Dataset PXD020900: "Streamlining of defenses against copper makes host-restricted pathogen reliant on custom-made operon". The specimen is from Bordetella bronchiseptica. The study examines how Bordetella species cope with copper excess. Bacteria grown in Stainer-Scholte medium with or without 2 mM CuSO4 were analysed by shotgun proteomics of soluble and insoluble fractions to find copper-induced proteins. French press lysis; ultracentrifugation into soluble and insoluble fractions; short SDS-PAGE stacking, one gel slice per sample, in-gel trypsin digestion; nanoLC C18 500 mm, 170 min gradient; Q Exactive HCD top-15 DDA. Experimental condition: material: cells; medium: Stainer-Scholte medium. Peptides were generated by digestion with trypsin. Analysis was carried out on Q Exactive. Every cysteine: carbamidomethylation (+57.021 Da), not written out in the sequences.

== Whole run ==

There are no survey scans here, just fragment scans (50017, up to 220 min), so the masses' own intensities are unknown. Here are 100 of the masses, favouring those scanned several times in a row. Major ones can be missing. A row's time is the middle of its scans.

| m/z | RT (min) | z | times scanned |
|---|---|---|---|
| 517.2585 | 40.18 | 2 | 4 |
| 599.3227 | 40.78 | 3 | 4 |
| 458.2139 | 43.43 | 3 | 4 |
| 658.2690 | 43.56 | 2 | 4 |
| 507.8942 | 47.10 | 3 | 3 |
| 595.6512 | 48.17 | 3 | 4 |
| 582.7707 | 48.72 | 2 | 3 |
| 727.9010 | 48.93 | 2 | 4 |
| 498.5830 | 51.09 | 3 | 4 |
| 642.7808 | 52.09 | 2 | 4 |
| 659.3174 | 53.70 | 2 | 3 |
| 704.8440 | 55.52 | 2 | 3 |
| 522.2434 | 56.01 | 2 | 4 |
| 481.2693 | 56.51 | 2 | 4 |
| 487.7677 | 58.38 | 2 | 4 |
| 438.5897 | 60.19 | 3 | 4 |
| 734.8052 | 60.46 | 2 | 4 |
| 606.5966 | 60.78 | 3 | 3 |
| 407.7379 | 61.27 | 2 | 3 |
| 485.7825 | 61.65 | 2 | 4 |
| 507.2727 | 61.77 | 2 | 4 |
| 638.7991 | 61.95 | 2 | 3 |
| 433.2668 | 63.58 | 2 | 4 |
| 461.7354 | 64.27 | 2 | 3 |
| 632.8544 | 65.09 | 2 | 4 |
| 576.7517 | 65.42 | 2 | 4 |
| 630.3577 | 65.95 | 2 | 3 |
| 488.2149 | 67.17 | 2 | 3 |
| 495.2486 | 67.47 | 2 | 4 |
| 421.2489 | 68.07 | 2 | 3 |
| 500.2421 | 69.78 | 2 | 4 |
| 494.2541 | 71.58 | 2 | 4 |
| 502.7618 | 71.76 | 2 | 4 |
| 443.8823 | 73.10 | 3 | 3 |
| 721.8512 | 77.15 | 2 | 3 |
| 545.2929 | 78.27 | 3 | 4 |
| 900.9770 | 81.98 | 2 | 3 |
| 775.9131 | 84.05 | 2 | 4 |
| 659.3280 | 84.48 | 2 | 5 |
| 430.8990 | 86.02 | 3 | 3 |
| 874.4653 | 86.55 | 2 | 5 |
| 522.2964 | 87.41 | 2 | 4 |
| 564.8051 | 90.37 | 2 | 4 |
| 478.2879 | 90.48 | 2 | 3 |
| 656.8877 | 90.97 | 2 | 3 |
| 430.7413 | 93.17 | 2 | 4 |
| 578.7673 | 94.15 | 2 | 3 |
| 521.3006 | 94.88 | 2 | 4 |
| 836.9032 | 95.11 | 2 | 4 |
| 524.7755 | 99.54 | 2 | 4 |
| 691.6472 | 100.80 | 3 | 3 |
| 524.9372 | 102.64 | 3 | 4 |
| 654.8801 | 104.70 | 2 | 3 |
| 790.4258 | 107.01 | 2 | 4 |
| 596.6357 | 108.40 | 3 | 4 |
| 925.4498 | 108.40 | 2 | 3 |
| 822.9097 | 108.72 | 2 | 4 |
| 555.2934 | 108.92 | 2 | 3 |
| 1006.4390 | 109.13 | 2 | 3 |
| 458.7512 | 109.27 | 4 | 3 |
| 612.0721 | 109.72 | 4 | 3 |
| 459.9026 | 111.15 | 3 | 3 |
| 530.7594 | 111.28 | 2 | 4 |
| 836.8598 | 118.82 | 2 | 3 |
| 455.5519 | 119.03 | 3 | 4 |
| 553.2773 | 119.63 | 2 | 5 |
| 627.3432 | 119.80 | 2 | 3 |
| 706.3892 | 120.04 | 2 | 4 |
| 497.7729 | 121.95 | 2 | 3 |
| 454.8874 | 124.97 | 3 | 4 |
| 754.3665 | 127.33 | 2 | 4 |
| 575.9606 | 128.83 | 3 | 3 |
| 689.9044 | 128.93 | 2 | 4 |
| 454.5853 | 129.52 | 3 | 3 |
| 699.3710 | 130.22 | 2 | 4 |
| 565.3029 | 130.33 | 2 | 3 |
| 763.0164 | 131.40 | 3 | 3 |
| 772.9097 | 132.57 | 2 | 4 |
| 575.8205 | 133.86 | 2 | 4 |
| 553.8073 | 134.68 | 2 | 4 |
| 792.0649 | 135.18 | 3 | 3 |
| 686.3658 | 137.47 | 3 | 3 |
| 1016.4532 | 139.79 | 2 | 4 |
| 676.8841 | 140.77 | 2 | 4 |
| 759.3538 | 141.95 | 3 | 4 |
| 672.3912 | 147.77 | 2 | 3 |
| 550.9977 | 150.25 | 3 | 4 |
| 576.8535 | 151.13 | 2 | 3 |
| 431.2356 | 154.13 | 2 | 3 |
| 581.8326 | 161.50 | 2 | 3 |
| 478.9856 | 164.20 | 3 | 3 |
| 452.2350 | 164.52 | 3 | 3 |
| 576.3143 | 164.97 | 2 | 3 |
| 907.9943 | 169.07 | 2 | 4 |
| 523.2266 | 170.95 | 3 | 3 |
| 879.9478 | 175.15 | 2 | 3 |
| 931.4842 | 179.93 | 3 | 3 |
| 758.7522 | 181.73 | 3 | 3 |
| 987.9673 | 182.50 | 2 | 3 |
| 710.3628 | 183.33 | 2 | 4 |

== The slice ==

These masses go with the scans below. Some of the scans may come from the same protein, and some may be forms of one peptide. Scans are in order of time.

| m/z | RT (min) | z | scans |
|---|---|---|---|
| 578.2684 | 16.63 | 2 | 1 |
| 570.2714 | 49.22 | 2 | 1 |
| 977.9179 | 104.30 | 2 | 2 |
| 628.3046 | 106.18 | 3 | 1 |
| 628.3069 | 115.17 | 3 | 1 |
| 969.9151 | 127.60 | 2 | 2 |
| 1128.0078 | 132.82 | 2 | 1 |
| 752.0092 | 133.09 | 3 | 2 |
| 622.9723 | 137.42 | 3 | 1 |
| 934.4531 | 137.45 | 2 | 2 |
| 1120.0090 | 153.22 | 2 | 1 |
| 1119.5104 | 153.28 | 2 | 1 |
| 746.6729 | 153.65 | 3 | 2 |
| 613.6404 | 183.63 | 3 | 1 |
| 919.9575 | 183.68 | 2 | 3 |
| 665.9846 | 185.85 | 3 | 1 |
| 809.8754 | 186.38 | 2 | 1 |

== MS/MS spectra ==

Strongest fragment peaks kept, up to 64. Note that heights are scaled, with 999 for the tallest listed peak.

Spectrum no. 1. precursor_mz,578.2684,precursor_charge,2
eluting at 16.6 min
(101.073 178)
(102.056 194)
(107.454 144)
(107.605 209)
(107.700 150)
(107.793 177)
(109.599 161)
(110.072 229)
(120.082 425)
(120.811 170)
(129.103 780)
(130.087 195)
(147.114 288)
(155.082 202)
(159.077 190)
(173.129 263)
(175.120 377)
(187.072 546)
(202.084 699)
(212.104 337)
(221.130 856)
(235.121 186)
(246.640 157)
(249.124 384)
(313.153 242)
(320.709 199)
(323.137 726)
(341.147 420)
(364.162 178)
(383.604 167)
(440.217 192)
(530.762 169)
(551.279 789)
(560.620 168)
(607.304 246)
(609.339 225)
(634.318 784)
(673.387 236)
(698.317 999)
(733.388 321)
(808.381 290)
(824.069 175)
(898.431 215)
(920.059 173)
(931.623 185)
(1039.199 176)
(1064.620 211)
Assignment: EGATVM(ox)STSTR
Estimated probability: 0.99
Other possibilities: -
Protein: Aconitate hydratase B (acnB, A0A0H3LKS2)
Assigned peaks: 102.056 (a1) | 159.077 (a2) | 175.120 (y1) | 187.072 (b2) | 341.147 (b4-H2O) | 440.217 (b5-H2O) | 551.279 (y5) | 634.318 (y6-CH4SO) | 698.317 (y6) | 733.388 (y7-CH4SO) | 898.431 (y8)

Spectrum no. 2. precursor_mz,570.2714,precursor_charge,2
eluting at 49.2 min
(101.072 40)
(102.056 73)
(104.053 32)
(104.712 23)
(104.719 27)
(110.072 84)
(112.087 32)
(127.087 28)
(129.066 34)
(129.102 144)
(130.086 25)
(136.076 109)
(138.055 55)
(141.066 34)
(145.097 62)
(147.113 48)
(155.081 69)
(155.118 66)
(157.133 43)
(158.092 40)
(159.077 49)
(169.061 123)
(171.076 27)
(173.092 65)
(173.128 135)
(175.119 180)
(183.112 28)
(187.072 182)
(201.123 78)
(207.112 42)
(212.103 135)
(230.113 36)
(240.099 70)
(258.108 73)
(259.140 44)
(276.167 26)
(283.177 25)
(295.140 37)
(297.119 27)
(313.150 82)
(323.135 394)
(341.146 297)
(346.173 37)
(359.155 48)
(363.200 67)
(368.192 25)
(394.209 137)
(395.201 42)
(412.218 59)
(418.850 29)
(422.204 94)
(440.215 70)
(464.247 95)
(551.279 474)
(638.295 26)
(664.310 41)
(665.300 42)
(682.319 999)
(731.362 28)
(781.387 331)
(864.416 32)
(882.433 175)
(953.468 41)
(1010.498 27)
Against scan 1, the neutral mass is about 15.99 Da lighter. The peaks in common include that scan's b2, y1 and y5. Moved by the same mass: scan 1's y6 to 682.319, y8 to 882.433.
Assignment: EGATVMSTSTR
Estimated probability: 0.99
Other possibilities: -
Protein: Aconitate hydratase B (acnB, A0A0H3LKS2)
Assigned peaks: 101.072 (GA-CO internal) | 102.056 (a1) | 104.053 (Imm-M) | 112.087 (Imm-R-NH3) | 129.066 (GA internal) | 145.097 (AT-CO internal) | 155.081 (AT-H2O internal) | 158.092 (y1-NH3) | 159.077 (a2) | 169.061 (b2-H2O) | 173.092 (AT internal) | 173.128 (TV-CO internal) | 175.119 (y1) | 183.112 (TV-H2O internal) | 187.072 (b2) | 201.123 (TV internal) | 230.113 (a3) | 240.099 (b3-H2O) | 258.108 (b3) | 259.140 (y2-NH3) | 276.167 (y2) | 341.146 (b4-H2O) | 346.173 (y3-NH3) | 359.155 (b4) | 363.200 (y3) | 440.215 (b5-H2O) | 464.247 (y4) | 551.279 (y5) | 664.310 (y6-H2O) | 665.300 (y6-NH3) | 682.319 (y6) | 781.387 (y7) | 864.416 (y8-H2O) | 882.433 (y8) | 953.468 (y9) | 1010.498 (y10)

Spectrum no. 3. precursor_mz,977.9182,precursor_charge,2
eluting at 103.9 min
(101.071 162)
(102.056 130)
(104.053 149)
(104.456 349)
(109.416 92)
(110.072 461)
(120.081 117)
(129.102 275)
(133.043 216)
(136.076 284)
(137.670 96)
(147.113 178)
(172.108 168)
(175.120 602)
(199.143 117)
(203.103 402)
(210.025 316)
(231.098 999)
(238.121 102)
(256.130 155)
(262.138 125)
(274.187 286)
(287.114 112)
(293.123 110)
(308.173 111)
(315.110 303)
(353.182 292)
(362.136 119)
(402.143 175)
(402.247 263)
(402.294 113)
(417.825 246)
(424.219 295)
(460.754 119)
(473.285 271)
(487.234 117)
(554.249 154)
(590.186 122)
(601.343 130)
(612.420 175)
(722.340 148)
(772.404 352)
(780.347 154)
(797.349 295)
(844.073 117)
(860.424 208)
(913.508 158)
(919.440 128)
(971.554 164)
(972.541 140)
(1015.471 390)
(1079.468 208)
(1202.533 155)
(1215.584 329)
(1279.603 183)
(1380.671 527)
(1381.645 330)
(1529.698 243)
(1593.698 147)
Assignment: TEMPGCSLCM(ox)GNQAQVR
Estimated probability: 0.99
Other possibilities: -
Protein: Aconitate hydratase B (acnB, A0A0H3LKS2)
Assigned peaks: 101.071 (Imm-Q) | 102.056 (Imm-E) | 104.053 (Imm-M) | 133.043 (Imm-C(cam)) | 175.120 (y1) | 203.103 (a2) | 231.098 (b2) | 274.187 (y2) | 315.110 (PGC internal) | 362.136 (b3) | 402.143 (PGCS internal) | 402.247 (y3) | 473.285 (y4) | 601.343 (y5) | 772.404 (y7) | 797.349 (y14 2+) | 919.440 (y8) | 1015.471 (y9-CH4SO) | 1079.468 (y9) | 1215.584 (y11-CH4SO) | 1279.603 (y11) | 1529.698 (y14-CH4SO) | 1593.698 (y14)

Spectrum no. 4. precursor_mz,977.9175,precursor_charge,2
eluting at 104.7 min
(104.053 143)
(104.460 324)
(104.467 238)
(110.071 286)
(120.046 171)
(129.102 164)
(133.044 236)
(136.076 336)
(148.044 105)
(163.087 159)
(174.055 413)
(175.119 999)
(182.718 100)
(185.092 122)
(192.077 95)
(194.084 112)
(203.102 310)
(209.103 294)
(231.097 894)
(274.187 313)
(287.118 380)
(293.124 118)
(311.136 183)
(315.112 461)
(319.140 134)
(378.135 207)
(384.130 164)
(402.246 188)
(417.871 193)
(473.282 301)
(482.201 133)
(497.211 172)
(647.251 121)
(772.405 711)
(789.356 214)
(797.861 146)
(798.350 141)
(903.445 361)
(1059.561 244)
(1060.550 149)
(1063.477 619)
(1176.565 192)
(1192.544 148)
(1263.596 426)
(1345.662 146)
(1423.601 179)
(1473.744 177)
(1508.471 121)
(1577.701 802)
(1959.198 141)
The same precursor as scan 3. A modification may sit on another residue here, which would move the fragments between the two sites. Recurring here: that scan's b2, y1, y2, y3, y4 and y7.
Assignment: TEM(ox)PGCSLCMGNQAQVR
Estimated probability: 0.99
Other possibilities: -
Protein: Aconitate hydratase B (acnB, A0A0H3LKS2)
Assigned peaks: 104.053 (Imm-M) | 133.044 (Imm-C(cam)) | 175.119 (y1) | 203.102 (a2) | 231.097 (b2) | 274.187 (y2) | 315.112 (PGC internal) | 378.135 (b3) | 402.246 (y3) | 473.282 (y4) | 772.405 (y7) | 789.356 (y14 2+) | 903.445 (y8) | 1063.477 (y9) | 1176.565 (y10) | 1263.596 (y11) | 1577.701 (y14)

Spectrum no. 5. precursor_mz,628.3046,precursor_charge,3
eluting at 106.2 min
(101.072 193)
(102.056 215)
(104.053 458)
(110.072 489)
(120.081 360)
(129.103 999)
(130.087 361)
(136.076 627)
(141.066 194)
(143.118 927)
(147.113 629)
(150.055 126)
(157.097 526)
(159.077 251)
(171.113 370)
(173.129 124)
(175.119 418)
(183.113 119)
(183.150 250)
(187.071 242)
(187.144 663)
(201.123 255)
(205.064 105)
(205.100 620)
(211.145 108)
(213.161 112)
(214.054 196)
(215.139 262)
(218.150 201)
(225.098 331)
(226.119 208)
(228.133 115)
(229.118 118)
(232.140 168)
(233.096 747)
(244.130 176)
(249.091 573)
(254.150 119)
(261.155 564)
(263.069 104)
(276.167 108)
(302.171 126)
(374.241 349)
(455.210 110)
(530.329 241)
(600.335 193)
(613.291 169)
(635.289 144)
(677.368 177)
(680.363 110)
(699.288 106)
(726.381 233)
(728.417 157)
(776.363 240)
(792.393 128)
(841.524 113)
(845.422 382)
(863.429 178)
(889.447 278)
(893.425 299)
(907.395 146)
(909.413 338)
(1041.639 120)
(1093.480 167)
Assignment: IPTREEYMADM(ox)GVINK
Estimated probability: 0.99
Other possibilities: -
Protein: Aconitate hydratase B (acnB, A0A0H3LKS2)
Assigned peaks: 102.056 (Imm-E) | 104.053 (Imm-M) | 129.103 (y1-H2O) | 130.087 (y1-NH3) | 136.076 (Imm-Y) | 147.113 (y1) | 183.150 (a2) | 211.145 (b2) | 244.130 (y2-NH3) | 261.155 (y2) | 374.241 (y3) | 530.329 (y5) | 613.291 (PTREE internal) | 677.368 (y6) | 726.381 (b6) | 776.363 (PTREEY internal) | 792.393 (y7) | 845.422 (y8-H2O) | 863.429 (y8) | 889.447 (b7)

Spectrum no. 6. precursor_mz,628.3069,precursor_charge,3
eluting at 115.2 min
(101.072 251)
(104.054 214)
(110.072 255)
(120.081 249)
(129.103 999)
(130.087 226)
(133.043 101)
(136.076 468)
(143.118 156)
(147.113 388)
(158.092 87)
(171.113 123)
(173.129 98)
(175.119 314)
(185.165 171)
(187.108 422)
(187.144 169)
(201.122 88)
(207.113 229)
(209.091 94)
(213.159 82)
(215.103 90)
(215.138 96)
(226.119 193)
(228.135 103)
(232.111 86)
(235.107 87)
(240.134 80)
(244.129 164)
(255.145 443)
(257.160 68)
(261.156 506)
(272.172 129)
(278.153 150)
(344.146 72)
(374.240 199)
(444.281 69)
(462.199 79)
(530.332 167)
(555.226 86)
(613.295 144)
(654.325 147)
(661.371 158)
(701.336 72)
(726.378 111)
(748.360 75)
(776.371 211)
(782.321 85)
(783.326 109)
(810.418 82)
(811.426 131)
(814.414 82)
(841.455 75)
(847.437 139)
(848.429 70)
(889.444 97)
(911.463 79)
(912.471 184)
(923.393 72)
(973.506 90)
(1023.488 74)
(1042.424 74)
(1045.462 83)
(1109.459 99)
Same precursor as scan 5, but 9 min later. A modification may sit on another residue here, which would move the fragments between the two sites. Recurring here: scan 5's b6, b7, y1, y2, y3 and y5.
Assignment: IPTREEYM(ox)ADMGVINK
Estimated probability: 0.99
Other possibilities: -
Protein: Aconitate hydratase B (acnB, A0A0H3LKS2)
Assigned peaks: 104.054 (Imm-M) | 129.103 (y1-H2O) | 130.087 (y1-NH3) | 136.076 (Imm-Y) | 147.113 (y1) | 244.129 (y2-NH3) | 261.156 (y2) | 374.240 (y3) | 530.332 (y5) | 613.295 (PTREE internal) | 661.371 (y6) | 726.378 (b6) | 847.437 (y8) | 889.444 (b7)

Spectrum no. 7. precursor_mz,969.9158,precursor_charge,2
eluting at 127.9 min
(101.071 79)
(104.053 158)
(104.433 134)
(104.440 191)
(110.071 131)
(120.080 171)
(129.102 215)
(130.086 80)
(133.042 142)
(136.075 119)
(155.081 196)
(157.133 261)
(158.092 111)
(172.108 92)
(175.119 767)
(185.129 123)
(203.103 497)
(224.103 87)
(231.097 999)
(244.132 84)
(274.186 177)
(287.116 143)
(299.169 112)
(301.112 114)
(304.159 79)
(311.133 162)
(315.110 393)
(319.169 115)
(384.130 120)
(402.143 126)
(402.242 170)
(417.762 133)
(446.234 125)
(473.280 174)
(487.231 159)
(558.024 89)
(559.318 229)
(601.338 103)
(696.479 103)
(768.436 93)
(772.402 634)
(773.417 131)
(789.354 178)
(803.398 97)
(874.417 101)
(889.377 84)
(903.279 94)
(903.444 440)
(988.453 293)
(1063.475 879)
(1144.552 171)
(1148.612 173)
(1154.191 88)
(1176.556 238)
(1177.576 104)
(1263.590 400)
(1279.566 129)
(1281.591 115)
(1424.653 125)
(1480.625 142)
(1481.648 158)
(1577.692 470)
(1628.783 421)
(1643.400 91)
Against scan 4, the neutral mass is about 16.00 Da lighter. Recurring here: scan 4's y4, y7, y8, y9, y10, y11, y14 and y14 2+.
Assignment: TEMPGCSLCMGNQAQVR
Estimated probability: 0.99
Other possibilities: -
Protein: Aconitate hydratase B (acnB, A0A0H3LKS2)
Assigned peaks: 101.071 (Imm-Q) | 104.053 (Imm-M) | 133.042 (Imm-C(cam)) | 155.081 (PG internal) | 158.092 (y1-NH3) | 175.119 (y1) | 203.103 (a2) | 231.097 (b2) | 274.186 (y2) | 299.169 (AQV internal) | 315.110 (PGC internal) | 402.143 (PGCS internal) | 402.242 (y3) | 473.280 (y4) | 601.338 (y5) | 772.402 (y7) | 789.354 (y14 2+) | 903.444 (y8) | 1063.475 (y9) | 1176.556 (y10) | 1263.590 (y11) | 1480.625 (y13) | 1577.692 (y14)

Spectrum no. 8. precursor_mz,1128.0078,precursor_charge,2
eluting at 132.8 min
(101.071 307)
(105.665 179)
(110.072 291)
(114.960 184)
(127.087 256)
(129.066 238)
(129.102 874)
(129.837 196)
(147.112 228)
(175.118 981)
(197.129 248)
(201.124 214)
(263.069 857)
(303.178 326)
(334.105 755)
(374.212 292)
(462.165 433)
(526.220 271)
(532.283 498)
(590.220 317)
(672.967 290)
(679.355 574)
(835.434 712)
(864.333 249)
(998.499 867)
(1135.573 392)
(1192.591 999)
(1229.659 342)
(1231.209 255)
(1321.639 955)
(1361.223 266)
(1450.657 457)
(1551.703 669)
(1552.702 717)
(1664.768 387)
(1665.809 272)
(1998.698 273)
Assignment: M(ox)DAQQLTEEGHYGVFGTAGAR isolated at M+1
Estimated probability: 0.98
Other possibilities: -
Protein: Aconitate hydratase B (acnB, A0A0H3LKS2)
Assigned peaks: 101.071 (Imm-Q) | 110.072 (Imm-H) | 129.066 (AG internal) | 175.118 (y1) | 263.069 (b2) | 303.178 (y3) | 334.105 (b3) | 374.212 (y4) | 462.165 (b4) | 526.220 (b5-CH4SO) | 532.283 (y6) | 590.220 (b5) | 679.355 (y7) | 835.434 (y9) | 998.499 (y10) | 1135.573 (y11) | 1192.591 (y12) | 1321.639 (y13) | 1450.657 (y14) | 1551.703 (y15) | 1552.702 (y15 13C)

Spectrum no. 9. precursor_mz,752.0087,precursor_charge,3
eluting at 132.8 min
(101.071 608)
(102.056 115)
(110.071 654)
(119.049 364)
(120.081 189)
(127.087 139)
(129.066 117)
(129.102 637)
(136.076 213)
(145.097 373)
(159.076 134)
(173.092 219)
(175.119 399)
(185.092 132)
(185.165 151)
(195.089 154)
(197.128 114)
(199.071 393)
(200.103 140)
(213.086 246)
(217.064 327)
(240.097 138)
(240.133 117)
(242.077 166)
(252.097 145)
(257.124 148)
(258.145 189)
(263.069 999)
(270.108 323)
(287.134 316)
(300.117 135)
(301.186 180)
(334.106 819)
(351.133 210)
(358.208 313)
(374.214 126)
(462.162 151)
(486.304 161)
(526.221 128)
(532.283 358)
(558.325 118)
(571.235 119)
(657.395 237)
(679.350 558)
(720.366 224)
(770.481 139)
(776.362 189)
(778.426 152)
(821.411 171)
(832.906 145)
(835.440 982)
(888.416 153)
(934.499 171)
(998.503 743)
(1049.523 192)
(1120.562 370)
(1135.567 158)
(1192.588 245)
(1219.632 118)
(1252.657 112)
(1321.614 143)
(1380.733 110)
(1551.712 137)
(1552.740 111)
Assignment: M(ox)DAQQLTEEGHYGVFGTAGAR
Estimated probability: 0.99
Other possibilities: -
Protein: Aconitate hydratase B (acnB, A0A0H3LKS2)
Assigned peaks: 101.071 (Imm-Q) | 102.056 (Imm-E) | 110.071 (Imm-H) | 120.081 (Imm-F) | 129.066 (AG internal) | 136.076 (Imm-Y) | 145.097 (TA-CO internal) | 159.076 (GT internal) | 173.092 (TA internal) | 175.119 (y1) | 195.089 (GH internal) | 199.071 (b2-CH4SO) | 200.103 (AQ internal) | 257.124 (QQ internal) | 263.069 (b2) | 270.108 (b3-CH4SO) | 287.134 (GTAG internal) | 334.106 (b3) | 374.214 (y4) | 462.162 (b4) | 526.221 (b5-CH4SO) | 532.283 (y6) | 679.350 (y7) | 776.362 (y15 2+) | 778.426 (y8) | 832.906 (y16 2+) | 835.440 (y9) | 888.416 (y17-NH3 2+) | 998.503 (y10) | 1135.567 (y11) | 1192.588 (y12) | 1321.614 (y13) | 1551.712 (y15)

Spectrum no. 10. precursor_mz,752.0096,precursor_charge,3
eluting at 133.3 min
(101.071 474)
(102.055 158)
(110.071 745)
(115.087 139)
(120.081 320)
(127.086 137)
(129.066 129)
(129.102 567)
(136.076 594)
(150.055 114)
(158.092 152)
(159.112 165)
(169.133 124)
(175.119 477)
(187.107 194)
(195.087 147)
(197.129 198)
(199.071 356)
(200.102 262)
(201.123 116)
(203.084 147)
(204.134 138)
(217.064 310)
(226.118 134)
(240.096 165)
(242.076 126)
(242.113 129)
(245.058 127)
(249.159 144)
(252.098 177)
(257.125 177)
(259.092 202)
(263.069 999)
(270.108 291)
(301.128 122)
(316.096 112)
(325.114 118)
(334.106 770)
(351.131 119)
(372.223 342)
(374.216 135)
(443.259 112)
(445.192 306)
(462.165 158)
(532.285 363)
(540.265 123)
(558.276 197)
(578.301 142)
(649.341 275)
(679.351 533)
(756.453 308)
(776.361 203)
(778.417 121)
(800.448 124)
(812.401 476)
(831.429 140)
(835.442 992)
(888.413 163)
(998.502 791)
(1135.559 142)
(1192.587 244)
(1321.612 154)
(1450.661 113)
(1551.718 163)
The same precursor as scan 9. The peaks in common include scan 9's y7, y8, y9, y10, y11, y12, y15 and y15 2+.
Assignment: M(ox)DAQQLTEEGHYGVFGTAGAR
Estimated probability: 0.99
Other possibilities: -
Protein: Aconitate hydratase B (acnB, A0A0H3LKS2)
Assigned peaks: 101.071 (Imm-Q) | 102.055 (Imm-E) | 110.071 (Imm-H) | 120.081 (Imm-F) | 129.066 (AG internal) | 136.076 (Imm-Y) | 158.092 (y1-NH3) | 175.119 (y1) | 195.087 (GH internal) | 199.071 (b2-CH4SO) | 200.102 (AQ internal) | 245.058 (b2-H2O) | 257.125 (QQ internal) | 259.092 (EE internal) | 263.069 (b2) | 270.108 (b3-CH4SO) | 301.128 (HY internal) | 316.096 (b3-H2O) | 334.106 (b3) | 374.216 (y4) | 462.165 (b4) | 532.285 (y6) | 679.351 (y7) | 776.361 (y15 2+) | 778.417 (y8) | 835.442 (y9) | 888.413 (y17-NH3 2+) | 998.502 (y10) | 1135.559 (y11) | 1192.587 (y12) | 1450.661 (y14) | 1551.718 (y15)

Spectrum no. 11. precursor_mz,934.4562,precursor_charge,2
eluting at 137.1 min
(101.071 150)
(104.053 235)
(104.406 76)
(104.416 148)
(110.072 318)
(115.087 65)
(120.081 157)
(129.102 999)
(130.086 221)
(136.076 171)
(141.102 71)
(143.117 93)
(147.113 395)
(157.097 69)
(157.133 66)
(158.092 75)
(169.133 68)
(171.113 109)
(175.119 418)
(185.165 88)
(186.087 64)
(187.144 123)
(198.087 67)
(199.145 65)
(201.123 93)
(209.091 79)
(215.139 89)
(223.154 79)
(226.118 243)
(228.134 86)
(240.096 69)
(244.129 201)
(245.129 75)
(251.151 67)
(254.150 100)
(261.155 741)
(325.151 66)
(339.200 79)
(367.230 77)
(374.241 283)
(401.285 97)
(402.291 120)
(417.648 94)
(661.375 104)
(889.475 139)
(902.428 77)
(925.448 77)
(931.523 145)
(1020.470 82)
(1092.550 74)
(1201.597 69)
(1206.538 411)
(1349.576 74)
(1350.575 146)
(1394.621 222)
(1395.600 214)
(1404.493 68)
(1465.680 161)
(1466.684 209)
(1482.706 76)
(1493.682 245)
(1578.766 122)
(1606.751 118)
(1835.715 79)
Assignment: IPTREEYMADMGVINK isolated at M+1
Estimated probability: 0.90
Other possibilities: -
Protein: Aconitate hydratase B (acnB, A0A0H3LKS2)
Assigned peaks: 104.053 (Imm-M) | 129.102 (y1-H2O) | 130.086 (y1-NH3) | 136.076 (Imm-Y) | 147.113 (y1) | 244.129 (y2-NH3) | 261.155 (y2) | 374.241 (y3) | 661.375 (y6) | 925.448 (parent-NH3 2+) | 1020.470 (b8) | 1206.538 (b10) | 1394.621 (b12) | 1465.680 (a13) | 1466.684 (a13 13C) | 1493.682 (b13) | 1578.766 (a14) | 1606.751 (b14)

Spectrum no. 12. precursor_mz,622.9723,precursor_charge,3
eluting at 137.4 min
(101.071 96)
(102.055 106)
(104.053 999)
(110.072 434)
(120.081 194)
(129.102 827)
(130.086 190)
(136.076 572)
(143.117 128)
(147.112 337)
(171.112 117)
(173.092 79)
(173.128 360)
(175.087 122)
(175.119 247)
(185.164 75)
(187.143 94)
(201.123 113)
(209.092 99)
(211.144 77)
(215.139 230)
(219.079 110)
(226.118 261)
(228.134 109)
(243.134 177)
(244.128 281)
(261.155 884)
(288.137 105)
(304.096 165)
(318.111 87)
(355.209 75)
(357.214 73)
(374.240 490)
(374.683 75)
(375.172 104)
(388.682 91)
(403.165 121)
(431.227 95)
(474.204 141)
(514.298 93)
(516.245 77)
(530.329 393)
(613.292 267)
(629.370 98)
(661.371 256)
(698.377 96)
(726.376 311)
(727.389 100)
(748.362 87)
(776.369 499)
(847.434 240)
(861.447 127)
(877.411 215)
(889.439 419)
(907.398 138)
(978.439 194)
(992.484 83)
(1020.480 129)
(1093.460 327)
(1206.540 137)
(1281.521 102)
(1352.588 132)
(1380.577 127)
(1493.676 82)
Against scan 5, the neutral mass is about 16.00 Da lighter. The peaks in common include scan 5's b2, b6, b7, y1, y2, y3 and y5. Moved by the same mass: scan 5's y6 to 661.371, y8 to 847.434.
Assignment: IPTREEYMADMGVINK
Estimated probability: 0.99
Other possibilities: -
Protein: Aconitate hydratase B (acnB, A0A0H3LKS2)
Assigned peaks: 102.055 (Imm-E) | 104.053 (Imm-M) | 129.102 (y1-H2O) | 130.086 (y1-NH3) | 136.076 (Imm-Y) | 147.112 (y1) | 211.144 (b2) | 228.134 (IN internal) | 244.128 (y2-NH3) | 261.155 (y2) | 288.137 (MGV internal) | 304.096 (DMG internal) | 318.111 (MAD internal) | 355.209 (PTR internal) | 357.214 (y3-NH3) | 374.240 (y3) | 403.165 (DMGV internal) | 530.329 (y5) | 613.292 (PTREE internal) | 661.371 (y6) | 698.377 (a6) | 726.376 (b6) | 847.434 (y8) | 861.447 (a7) | 877.411 (y15 2+) | 889.439 (b7) | 992.484 (a8) | 1020.480 (b8) | 1206.540 (b10) | 1493.676 (b13)

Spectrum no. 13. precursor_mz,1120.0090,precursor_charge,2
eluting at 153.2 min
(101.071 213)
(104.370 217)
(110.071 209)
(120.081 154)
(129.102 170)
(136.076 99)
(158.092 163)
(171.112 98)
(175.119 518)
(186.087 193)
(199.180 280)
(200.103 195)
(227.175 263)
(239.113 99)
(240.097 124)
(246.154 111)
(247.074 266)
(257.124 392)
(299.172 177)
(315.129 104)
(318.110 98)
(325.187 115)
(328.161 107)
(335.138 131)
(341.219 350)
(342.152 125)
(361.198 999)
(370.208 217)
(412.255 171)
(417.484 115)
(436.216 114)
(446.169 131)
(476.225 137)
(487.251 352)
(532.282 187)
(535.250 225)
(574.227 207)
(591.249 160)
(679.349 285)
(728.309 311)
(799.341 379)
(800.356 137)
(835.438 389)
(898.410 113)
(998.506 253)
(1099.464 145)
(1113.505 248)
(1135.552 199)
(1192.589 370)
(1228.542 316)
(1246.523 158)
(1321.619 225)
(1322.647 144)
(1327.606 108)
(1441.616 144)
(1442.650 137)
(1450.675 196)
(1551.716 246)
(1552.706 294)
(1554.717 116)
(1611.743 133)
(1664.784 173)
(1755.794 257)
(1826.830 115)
Assignment: MDAQQLTEEGHYGVFGTAGAR isolated at M+1
Estimated probability: 0.85
Other possibilities: another sequence or form (0.15)
Protein: Aconitate hydratase B (acnB, A0A0H3LKS2)
Assigned peaks: 101.071 (Imm-Q) | 110.071 (Imm-H) | 120.081 (Imm-F) | 136.076 (Imm-Y) | 158.092 (y1-NH3) | 175.119 (y1) | 200.103 (AGA internal) | 246.154 (y2) | 247.074 (b2) | 315.129 (DAQ internal) | 318.110 (b3) | 328.161 (AQQ internal) | 370.208 (QQL internal) | 446.169 (b4) | 532.282 (y6) | 574.227 (b5) | 679.349 (y7) | 835.438 (y9) | 998.506 (y10) | 1135.552 (y11) | 1192.589 (y12) | 1321.619 (y13) | 1450.675 (y14) | 1551.716 (y15) | 1664.784 (y16)

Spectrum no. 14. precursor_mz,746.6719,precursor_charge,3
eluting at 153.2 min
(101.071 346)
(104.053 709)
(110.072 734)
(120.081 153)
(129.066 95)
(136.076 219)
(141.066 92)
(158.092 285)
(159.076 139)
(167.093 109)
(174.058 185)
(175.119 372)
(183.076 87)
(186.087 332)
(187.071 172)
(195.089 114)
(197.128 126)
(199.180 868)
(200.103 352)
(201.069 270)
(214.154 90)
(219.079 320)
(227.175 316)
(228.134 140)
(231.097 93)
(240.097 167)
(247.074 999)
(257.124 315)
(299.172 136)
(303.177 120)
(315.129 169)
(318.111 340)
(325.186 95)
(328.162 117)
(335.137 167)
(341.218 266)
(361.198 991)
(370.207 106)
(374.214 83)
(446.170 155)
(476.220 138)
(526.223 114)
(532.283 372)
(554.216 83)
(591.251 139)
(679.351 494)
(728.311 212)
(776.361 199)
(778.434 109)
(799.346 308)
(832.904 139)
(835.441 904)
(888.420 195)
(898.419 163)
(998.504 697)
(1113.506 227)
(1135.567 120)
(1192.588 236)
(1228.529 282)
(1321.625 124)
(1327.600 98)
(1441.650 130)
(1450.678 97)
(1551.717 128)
Compared with scan 9, this peptide measures about 16.01 Da lighter. Recurring here: scan 9's y9, y10, y11, y12, y13, y15, y15 2+ and y16 2+.
Assignment: MDAQQLTEEGHYGVFGTAGAR
Estimated probability: 0.90
Other possibilities: -
Protein: Aconitate hydratase B (acnB, A0A0H3LKS2)
Assigned peaks: 101.071 (Imm-Q) | 104.053 (Imm-M) | 110.072 (Imm-H) | 120.081 (Imm-F) | 129.066 (AG internal) | 136.076 (Imm-Y) | 141.066 (GT-H2O internal) | 158.092 (y1-NH3) | 159.076 (GT internal) | 167.093 (GH-CO internal) | 175.119 (y1) | 187.071 (DA internal) | 195.089 (GH internal) | 200.103 (AQ internal) | 219.079 (a2) | 231.097 (TE internal) | 247.074 (b2) | 257.124 (QQ internal) | 303.177 (y3) | 315.129 (DAQ internal) | 318.111 (b3) | 328.162 (AQQ internal) | 370.207 (QQL internal) | 374.214 (y4) | 446.170 (b4) | 532.283 (y6) | 679.351 (y7) | 776.361 (y15 2+) | 832.904 (y16 2+) | 835.441 (y9) | 888.420 (y17-NH3 2+) | 998.504 (y10) | 1135.567 (y11) | 1192.588 (y12) | 1321.625 (y13) | 1450.678 (y14) | 1551.717 (y15)
Looks chimeric with: LINAAGSGLNVDSQVAHDDWR (3+, m/z 746.70): 227.175 (b2) | 341.218 (b3) | 361.198 (y2) | 591.251 (y4) | 728.311 (y5) | 799.346 (y6) | 898.419 (y7) | 1113.506 (y9) | 1228.529 (y10) | 1327.600 (y11) | 1441.650 (y12)

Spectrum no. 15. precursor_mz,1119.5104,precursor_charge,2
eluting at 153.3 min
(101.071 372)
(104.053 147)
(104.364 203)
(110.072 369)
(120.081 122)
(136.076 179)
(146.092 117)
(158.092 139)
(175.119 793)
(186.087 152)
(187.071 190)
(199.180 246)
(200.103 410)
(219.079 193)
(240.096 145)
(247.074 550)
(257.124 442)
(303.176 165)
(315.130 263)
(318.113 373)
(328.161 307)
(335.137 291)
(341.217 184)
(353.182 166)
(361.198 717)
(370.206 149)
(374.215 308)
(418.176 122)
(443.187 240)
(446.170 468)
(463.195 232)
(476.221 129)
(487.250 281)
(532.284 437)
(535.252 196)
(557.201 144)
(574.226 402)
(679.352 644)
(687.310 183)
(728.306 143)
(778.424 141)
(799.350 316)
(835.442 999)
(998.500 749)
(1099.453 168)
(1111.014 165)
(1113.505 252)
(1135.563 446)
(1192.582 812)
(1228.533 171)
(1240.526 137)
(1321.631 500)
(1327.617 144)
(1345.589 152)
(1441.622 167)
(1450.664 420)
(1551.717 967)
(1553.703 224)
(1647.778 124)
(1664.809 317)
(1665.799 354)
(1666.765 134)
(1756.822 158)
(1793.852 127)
The same neutral mass as scan 14, at another charge and at about the same time. Shared peaks include that scan's y7, y9, y10, y11, y12, y13, y14 and y15.
Assignment: MDAQQLTEEGHYGVFGTAGAR
Estimated probability: 0.99
Other possibilities: -
Protein: Aconitate hydratase B (acnB, A0A0H3LKS2)
Assigned peaks: 101.071 (Imm-Q) | 104.053 (Imm-M) | 110.072 (Imm-H) | 120.081 (Imm-F) | 136.076 (Imm-Y) | 158.092 (y1-NH3) | 175.119 (y1) | 187.071 (DA internal) | 200.103 (AQ internal) | 219.079 (a2) | 247.074 (b2) | 257.124 (QQ internal) | 303.176 (y3) | 315.130 (DAQ internal) | 318.113 (b3) | 328.161 (AQQ internal) | 370.206 (QQL internal) | 374.215 (y4) | 418.176 (a4) | 443.187 (DAQQ internal) | 446.170 (b4) | 532.284 (y6) | 557.201 (b5-NH3) | 574.226 (b5) | 679.352 (y7) | 687.310 (b6) | 778.424 (y8) | 835.442 (y9) | 998.500 (y10) | 1111.014 (parent-NH3 2+) | 1135.563 (y11) | 1192.582 (y12) | 1240.526 (b11) | 1321.631 (y13) | 1450.664 (y14) | 1551.717 (y15) | 1647.778 (y16-NH3) | 1664.809 (y16) | 1665.799 (y16 13C)
Looks chimeric with: LINAAGSGLNVDSQVAHDDWR (2+, m/z 1119.54): 341.217 (b3) | 361.198 (y2) | 728.306 (y5) | 799.350 (y6) | 1113.505 (y9) | 1228.533 (y10)

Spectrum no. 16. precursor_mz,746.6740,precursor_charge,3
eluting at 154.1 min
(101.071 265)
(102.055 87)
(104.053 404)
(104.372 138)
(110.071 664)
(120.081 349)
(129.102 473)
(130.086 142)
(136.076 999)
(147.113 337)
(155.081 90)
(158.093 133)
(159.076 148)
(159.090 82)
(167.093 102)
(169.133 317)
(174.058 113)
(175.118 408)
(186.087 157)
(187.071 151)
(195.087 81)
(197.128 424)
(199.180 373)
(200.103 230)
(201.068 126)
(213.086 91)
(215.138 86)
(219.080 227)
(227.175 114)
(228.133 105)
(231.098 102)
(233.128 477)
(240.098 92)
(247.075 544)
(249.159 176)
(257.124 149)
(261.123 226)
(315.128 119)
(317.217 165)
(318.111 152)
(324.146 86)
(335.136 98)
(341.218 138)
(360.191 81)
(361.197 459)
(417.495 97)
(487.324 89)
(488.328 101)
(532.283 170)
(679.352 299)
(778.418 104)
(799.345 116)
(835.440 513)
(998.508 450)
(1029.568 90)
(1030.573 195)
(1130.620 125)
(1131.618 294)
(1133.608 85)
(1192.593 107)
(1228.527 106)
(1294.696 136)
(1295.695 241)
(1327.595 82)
The same neutral mass as scan 15, in a different charge state. Recurring here: that scan's b3, y1, y6, y7, y8, y9, y10 and y12.
Assignment: MDAQQLTEEGHYGVFGTAGAR
Estimated probability: 0.90
Other possibilities: -
Protein: Aconitate hydratase B (acnB, A0A0H3LKS2)
Assigned peaks: 101.071 (Imm-Q) | 102.055 (Imm-E) | 104.053 (Imm-M) | 110.071 (Imm-H) | 120.081 (Imm-F) | 136.076 (Imm-Y) | 158.093 (y1-NH3) | 175.118 (y1) | 200.103 (AGA internal) | 219.080 (a2) | 247.075 (b2) | 315.128 (DAQ internal) | 318.111 (b3) | 532.283 (y6) | 679.352 (y7) | 778.418 (y8) | 835.440 (y9) | 998.508 (y10) | 1192.593 (y12)

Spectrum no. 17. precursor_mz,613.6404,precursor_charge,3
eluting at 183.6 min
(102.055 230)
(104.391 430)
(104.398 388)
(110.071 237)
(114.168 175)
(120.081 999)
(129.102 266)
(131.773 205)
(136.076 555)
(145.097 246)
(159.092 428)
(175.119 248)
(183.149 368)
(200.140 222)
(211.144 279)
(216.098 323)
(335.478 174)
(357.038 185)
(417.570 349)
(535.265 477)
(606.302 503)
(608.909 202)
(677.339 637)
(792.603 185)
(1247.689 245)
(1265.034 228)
Assignment: NTNVYLGSAELAAICSR
Estimated probability: 0.90
Other possibilities: -
Protein: Aconitate hydratase B (acnB, A0A0H3LKS2)
Assigned peaks: 102.055 (Imm-E) | 136.076 (Imm-Y) | 175.119 (y1) | 216.098 (b2) | 535.265 (y4) | 606.302 (y5) | 677.339 (y6)

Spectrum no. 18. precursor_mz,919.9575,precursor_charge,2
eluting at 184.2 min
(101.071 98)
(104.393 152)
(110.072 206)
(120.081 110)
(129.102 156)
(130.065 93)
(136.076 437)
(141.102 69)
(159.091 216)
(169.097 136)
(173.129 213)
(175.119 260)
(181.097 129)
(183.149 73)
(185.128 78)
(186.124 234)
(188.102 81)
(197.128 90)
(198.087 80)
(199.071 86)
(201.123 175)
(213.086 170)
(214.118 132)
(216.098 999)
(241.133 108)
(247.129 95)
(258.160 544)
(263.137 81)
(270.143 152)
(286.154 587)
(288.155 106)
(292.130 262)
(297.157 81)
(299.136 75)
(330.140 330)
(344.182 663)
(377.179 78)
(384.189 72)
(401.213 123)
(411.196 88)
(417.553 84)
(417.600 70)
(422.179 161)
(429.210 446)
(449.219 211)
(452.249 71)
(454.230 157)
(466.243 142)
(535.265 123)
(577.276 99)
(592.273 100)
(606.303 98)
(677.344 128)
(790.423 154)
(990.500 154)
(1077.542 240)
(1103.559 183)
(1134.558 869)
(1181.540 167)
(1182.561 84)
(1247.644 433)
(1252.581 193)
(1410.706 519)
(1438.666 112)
Same neutral mass as scan 17, in a different charge state. Shared peaks include scan 17's b2, y1, y4, y5 and y6.
Assignment: NTNVYLGSAELAAICSR
Estimated probability: 0.99
Other possibilities: -
Protein: Aconitate hydratase B (acnB, A0A0H3LKS2)
Assigned peaks: 136.076 (Imm-Y) | 175.119 (y1) | 185.128 (LA internal) | 186.124 (NV-CO internal) | 188.102 (a2) | 198.087 (b2-H2O) | 199.071 (b2-NH3) | 214.118 (NV internal) | 216.098 (b2) | 263.137 (VY internal) | 330.140 (b3) | 377.179 (NVY internal) | 401.213 (a4) | 411.196 (b4-H2O) | 422.179 (y3) | 429.210 (b4) | 535.265 (y4) | 592.273 (b5) | 606.303 (y5) | 677.344 (y6) | 790.423 (y7) | 990.500 (y9) | 1077.542 (y10) | 1134.558 (y11) | 1247.644 (y12) | 1410.706 (y13)

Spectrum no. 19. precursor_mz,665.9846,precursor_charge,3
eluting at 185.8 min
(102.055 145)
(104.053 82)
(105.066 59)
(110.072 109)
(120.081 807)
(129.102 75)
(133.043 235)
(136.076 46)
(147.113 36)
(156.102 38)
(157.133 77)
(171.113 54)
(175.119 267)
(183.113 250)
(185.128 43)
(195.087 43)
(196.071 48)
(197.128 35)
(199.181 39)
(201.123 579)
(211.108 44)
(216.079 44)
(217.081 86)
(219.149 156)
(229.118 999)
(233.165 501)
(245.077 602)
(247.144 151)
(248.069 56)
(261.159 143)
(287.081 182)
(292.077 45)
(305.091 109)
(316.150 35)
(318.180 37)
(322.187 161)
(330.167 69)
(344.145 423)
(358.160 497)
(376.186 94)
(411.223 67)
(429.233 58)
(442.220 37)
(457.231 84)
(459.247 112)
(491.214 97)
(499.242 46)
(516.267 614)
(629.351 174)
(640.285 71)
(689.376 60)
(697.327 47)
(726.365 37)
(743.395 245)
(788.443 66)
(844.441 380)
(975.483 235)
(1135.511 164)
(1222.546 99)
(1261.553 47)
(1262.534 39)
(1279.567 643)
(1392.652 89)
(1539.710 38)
Assignment: IDEVFIGSCMTNIGHFR
Estimated probability: 0.99
Other possibilities: -
Protein: Aconitate hydratase B (acnB, A0A0H3LKS2)
Assigned peaks: 102.055 (Imm-E) | 104.053 (Imm-M) | 110.072 (Imm-H) | 120.081 (Imm-F) | 133.043 (Imm-C(cam)) | 171.113 (IG internal) | 175.119 (y1) | 195.087 (GH internal) | 201.123 (a2) | 211.108 (b2-H2O) | 217.081 (DE-CO internal) | 219.149 (VF-CO internal) | 229.118 (b2) | 233.165 (FI-CO internal) | 245.077 (DE internal) | 247.144 (VF internal) | 248.069 (SC internal) | 261.159 (FI internal) | 287.081 (GSC-H2O internal) | 292.077 (CM internal) | 305.091 (GSC internal) | 318.180 (FIG internal) | 322.187 (y2) | 330.167 (a3) | 344.145 (DEV internal) | 358.160 (b3) | 376.186 (EVF internal) | 429.233 (a4) | 442.220 (y3-NH3) | 457.231 (b4) | 459.247 (y3) | 491.214 (DEVF internal) | 499.242 (y4-NH3) | 516.267 (y4) | 629.351 (y5) | 640.285 (y11 2+) | 726.365 (y6-NH3) | 743.395 (y6) | 844.441 (y7) | 975.483 (y8) | 1135.511 (y9) | 1222.546 (y10) | 1261.553 (y11-H2O) | 1262.534 (y11-NH3) | 1279.567 (y11) | 1392.652 (y12) | 1539.710 (y13)

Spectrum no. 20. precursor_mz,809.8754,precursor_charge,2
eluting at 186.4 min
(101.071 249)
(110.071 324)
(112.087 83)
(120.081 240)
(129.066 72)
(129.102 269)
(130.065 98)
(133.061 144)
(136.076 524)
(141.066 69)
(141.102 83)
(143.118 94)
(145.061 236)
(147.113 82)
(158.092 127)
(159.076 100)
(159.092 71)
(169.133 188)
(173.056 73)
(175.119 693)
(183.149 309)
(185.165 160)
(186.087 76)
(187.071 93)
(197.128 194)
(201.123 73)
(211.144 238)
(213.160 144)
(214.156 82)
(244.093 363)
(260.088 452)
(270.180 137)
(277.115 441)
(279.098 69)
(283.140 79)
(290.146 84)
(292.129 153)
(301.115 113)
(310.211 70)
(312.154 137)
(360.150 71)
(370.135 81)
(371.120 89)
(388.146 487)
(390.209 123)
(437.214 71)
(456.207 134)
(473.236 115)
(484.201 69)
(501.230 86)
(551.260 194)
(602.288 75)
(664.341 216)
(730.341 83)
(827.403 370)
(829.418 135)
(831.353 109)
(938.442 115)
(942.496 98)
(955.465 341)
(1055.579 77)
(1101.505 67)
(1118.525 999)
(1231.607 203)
Assignment: SGDQIYQYLNFDR
Estimated probability: 0.99
Other possibilities: -
Protein: Aconitate hydratase B (acnB, A0A0H3LKS2)
Assigned peaks: 101.071 (Imm-Q) | 112.087 (Imm-R-NH3) | 120.081 (Imm-F) | 136.076 (Imm-Y) | 145.061 (b2) | 158.092 (y1-NH3) | 173.056 (GD internal) | 175.119 (y1) | 244.093 (DQ internal) | 260.088 (b3) | 290.146 (y2) | 292.129 (YQ internal) | 301.115 (GDQ internal) | 360.150 (a4) | 370.135 (b4-H2O) | 371.120 (b4-NH3) | 388.146 (b4) | 437.214 (y3) | 473.236 (a5) | 484.201 (b5-NH3) | 501.230 (b5) | 551.260 (y4) | 664.341 (y5) | 827.403 (y6) | 938.442 (y7-NH3) | 955.465 (y7) | 1101.505 (y8-NH3) | 1118.525 (y8) | 1231.607 (y9)

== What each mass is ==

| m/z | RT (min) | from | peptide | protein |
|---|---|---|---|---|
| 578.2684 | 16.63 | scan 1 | EGATVM(ox)STSTR | acnB |
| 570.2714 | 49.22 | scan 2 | EGATVMSTSTR | acnB |
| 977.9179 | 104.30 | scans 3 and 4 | TEM(ox)PGCSLCMGNQAQVR | acnB |
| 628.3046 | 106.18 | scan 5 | IPTREEYMADM(ox)GVINK | acnB |
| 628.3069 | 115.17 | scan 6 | IPTREEYM(ox)ADMGVINK | acnB |
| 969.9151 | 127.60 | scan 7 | TEMPGCSLCMGNQAQVR | acnB |
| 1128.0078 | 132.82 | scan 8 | M(ox)DAQQLTEEGHYGVFGTAGAR isolated at M+1 | acnB |
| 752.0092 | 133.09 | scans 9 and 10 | M(ox)DAQQLTEEGHYGVFGTAGAR | acnB |
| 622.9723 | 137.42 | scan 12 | IPTREEYMADMGVINK | acnB |
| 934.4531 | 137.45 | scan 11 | IPTREEYMADMGVINK isolated at M+1 | acnB |
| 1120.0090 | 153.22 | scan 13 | MDAQQLTEEGHYGVFGTAGAR isolated at M+1 | acnB |
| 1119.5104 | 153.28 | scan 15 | MDAQQLTEEGHYGVFGTAGAR | acnB |
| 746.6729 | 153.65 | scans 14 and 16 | MDAQQLTEEGHYGVFGTAGAR | acnB |
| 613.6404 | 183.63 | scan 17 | NTNVYLGSAELAAICSR | acnB |
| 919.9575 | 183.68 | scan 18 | NTNVYLGSAELAAICSR | acnB |
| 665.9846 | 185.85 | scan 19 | IDEVFIGSCMTNIGHFR | acnB |
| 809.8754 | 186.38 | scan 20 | SGDQIYQYLNFDR | acnB |

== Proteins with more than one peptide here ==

- Scans 1, 2, 3, 4, 5, 6, 7, 8, 9, 10, 11, 12, 13, 14, 15, 16, 17, 18, 19 and 20: 7 peptides of Aconitate hydratase B (acnB, A0A0H3LKS2). These scans cover residues 705-721, 745-793, 802-818 and 822-850 of its 863 residues.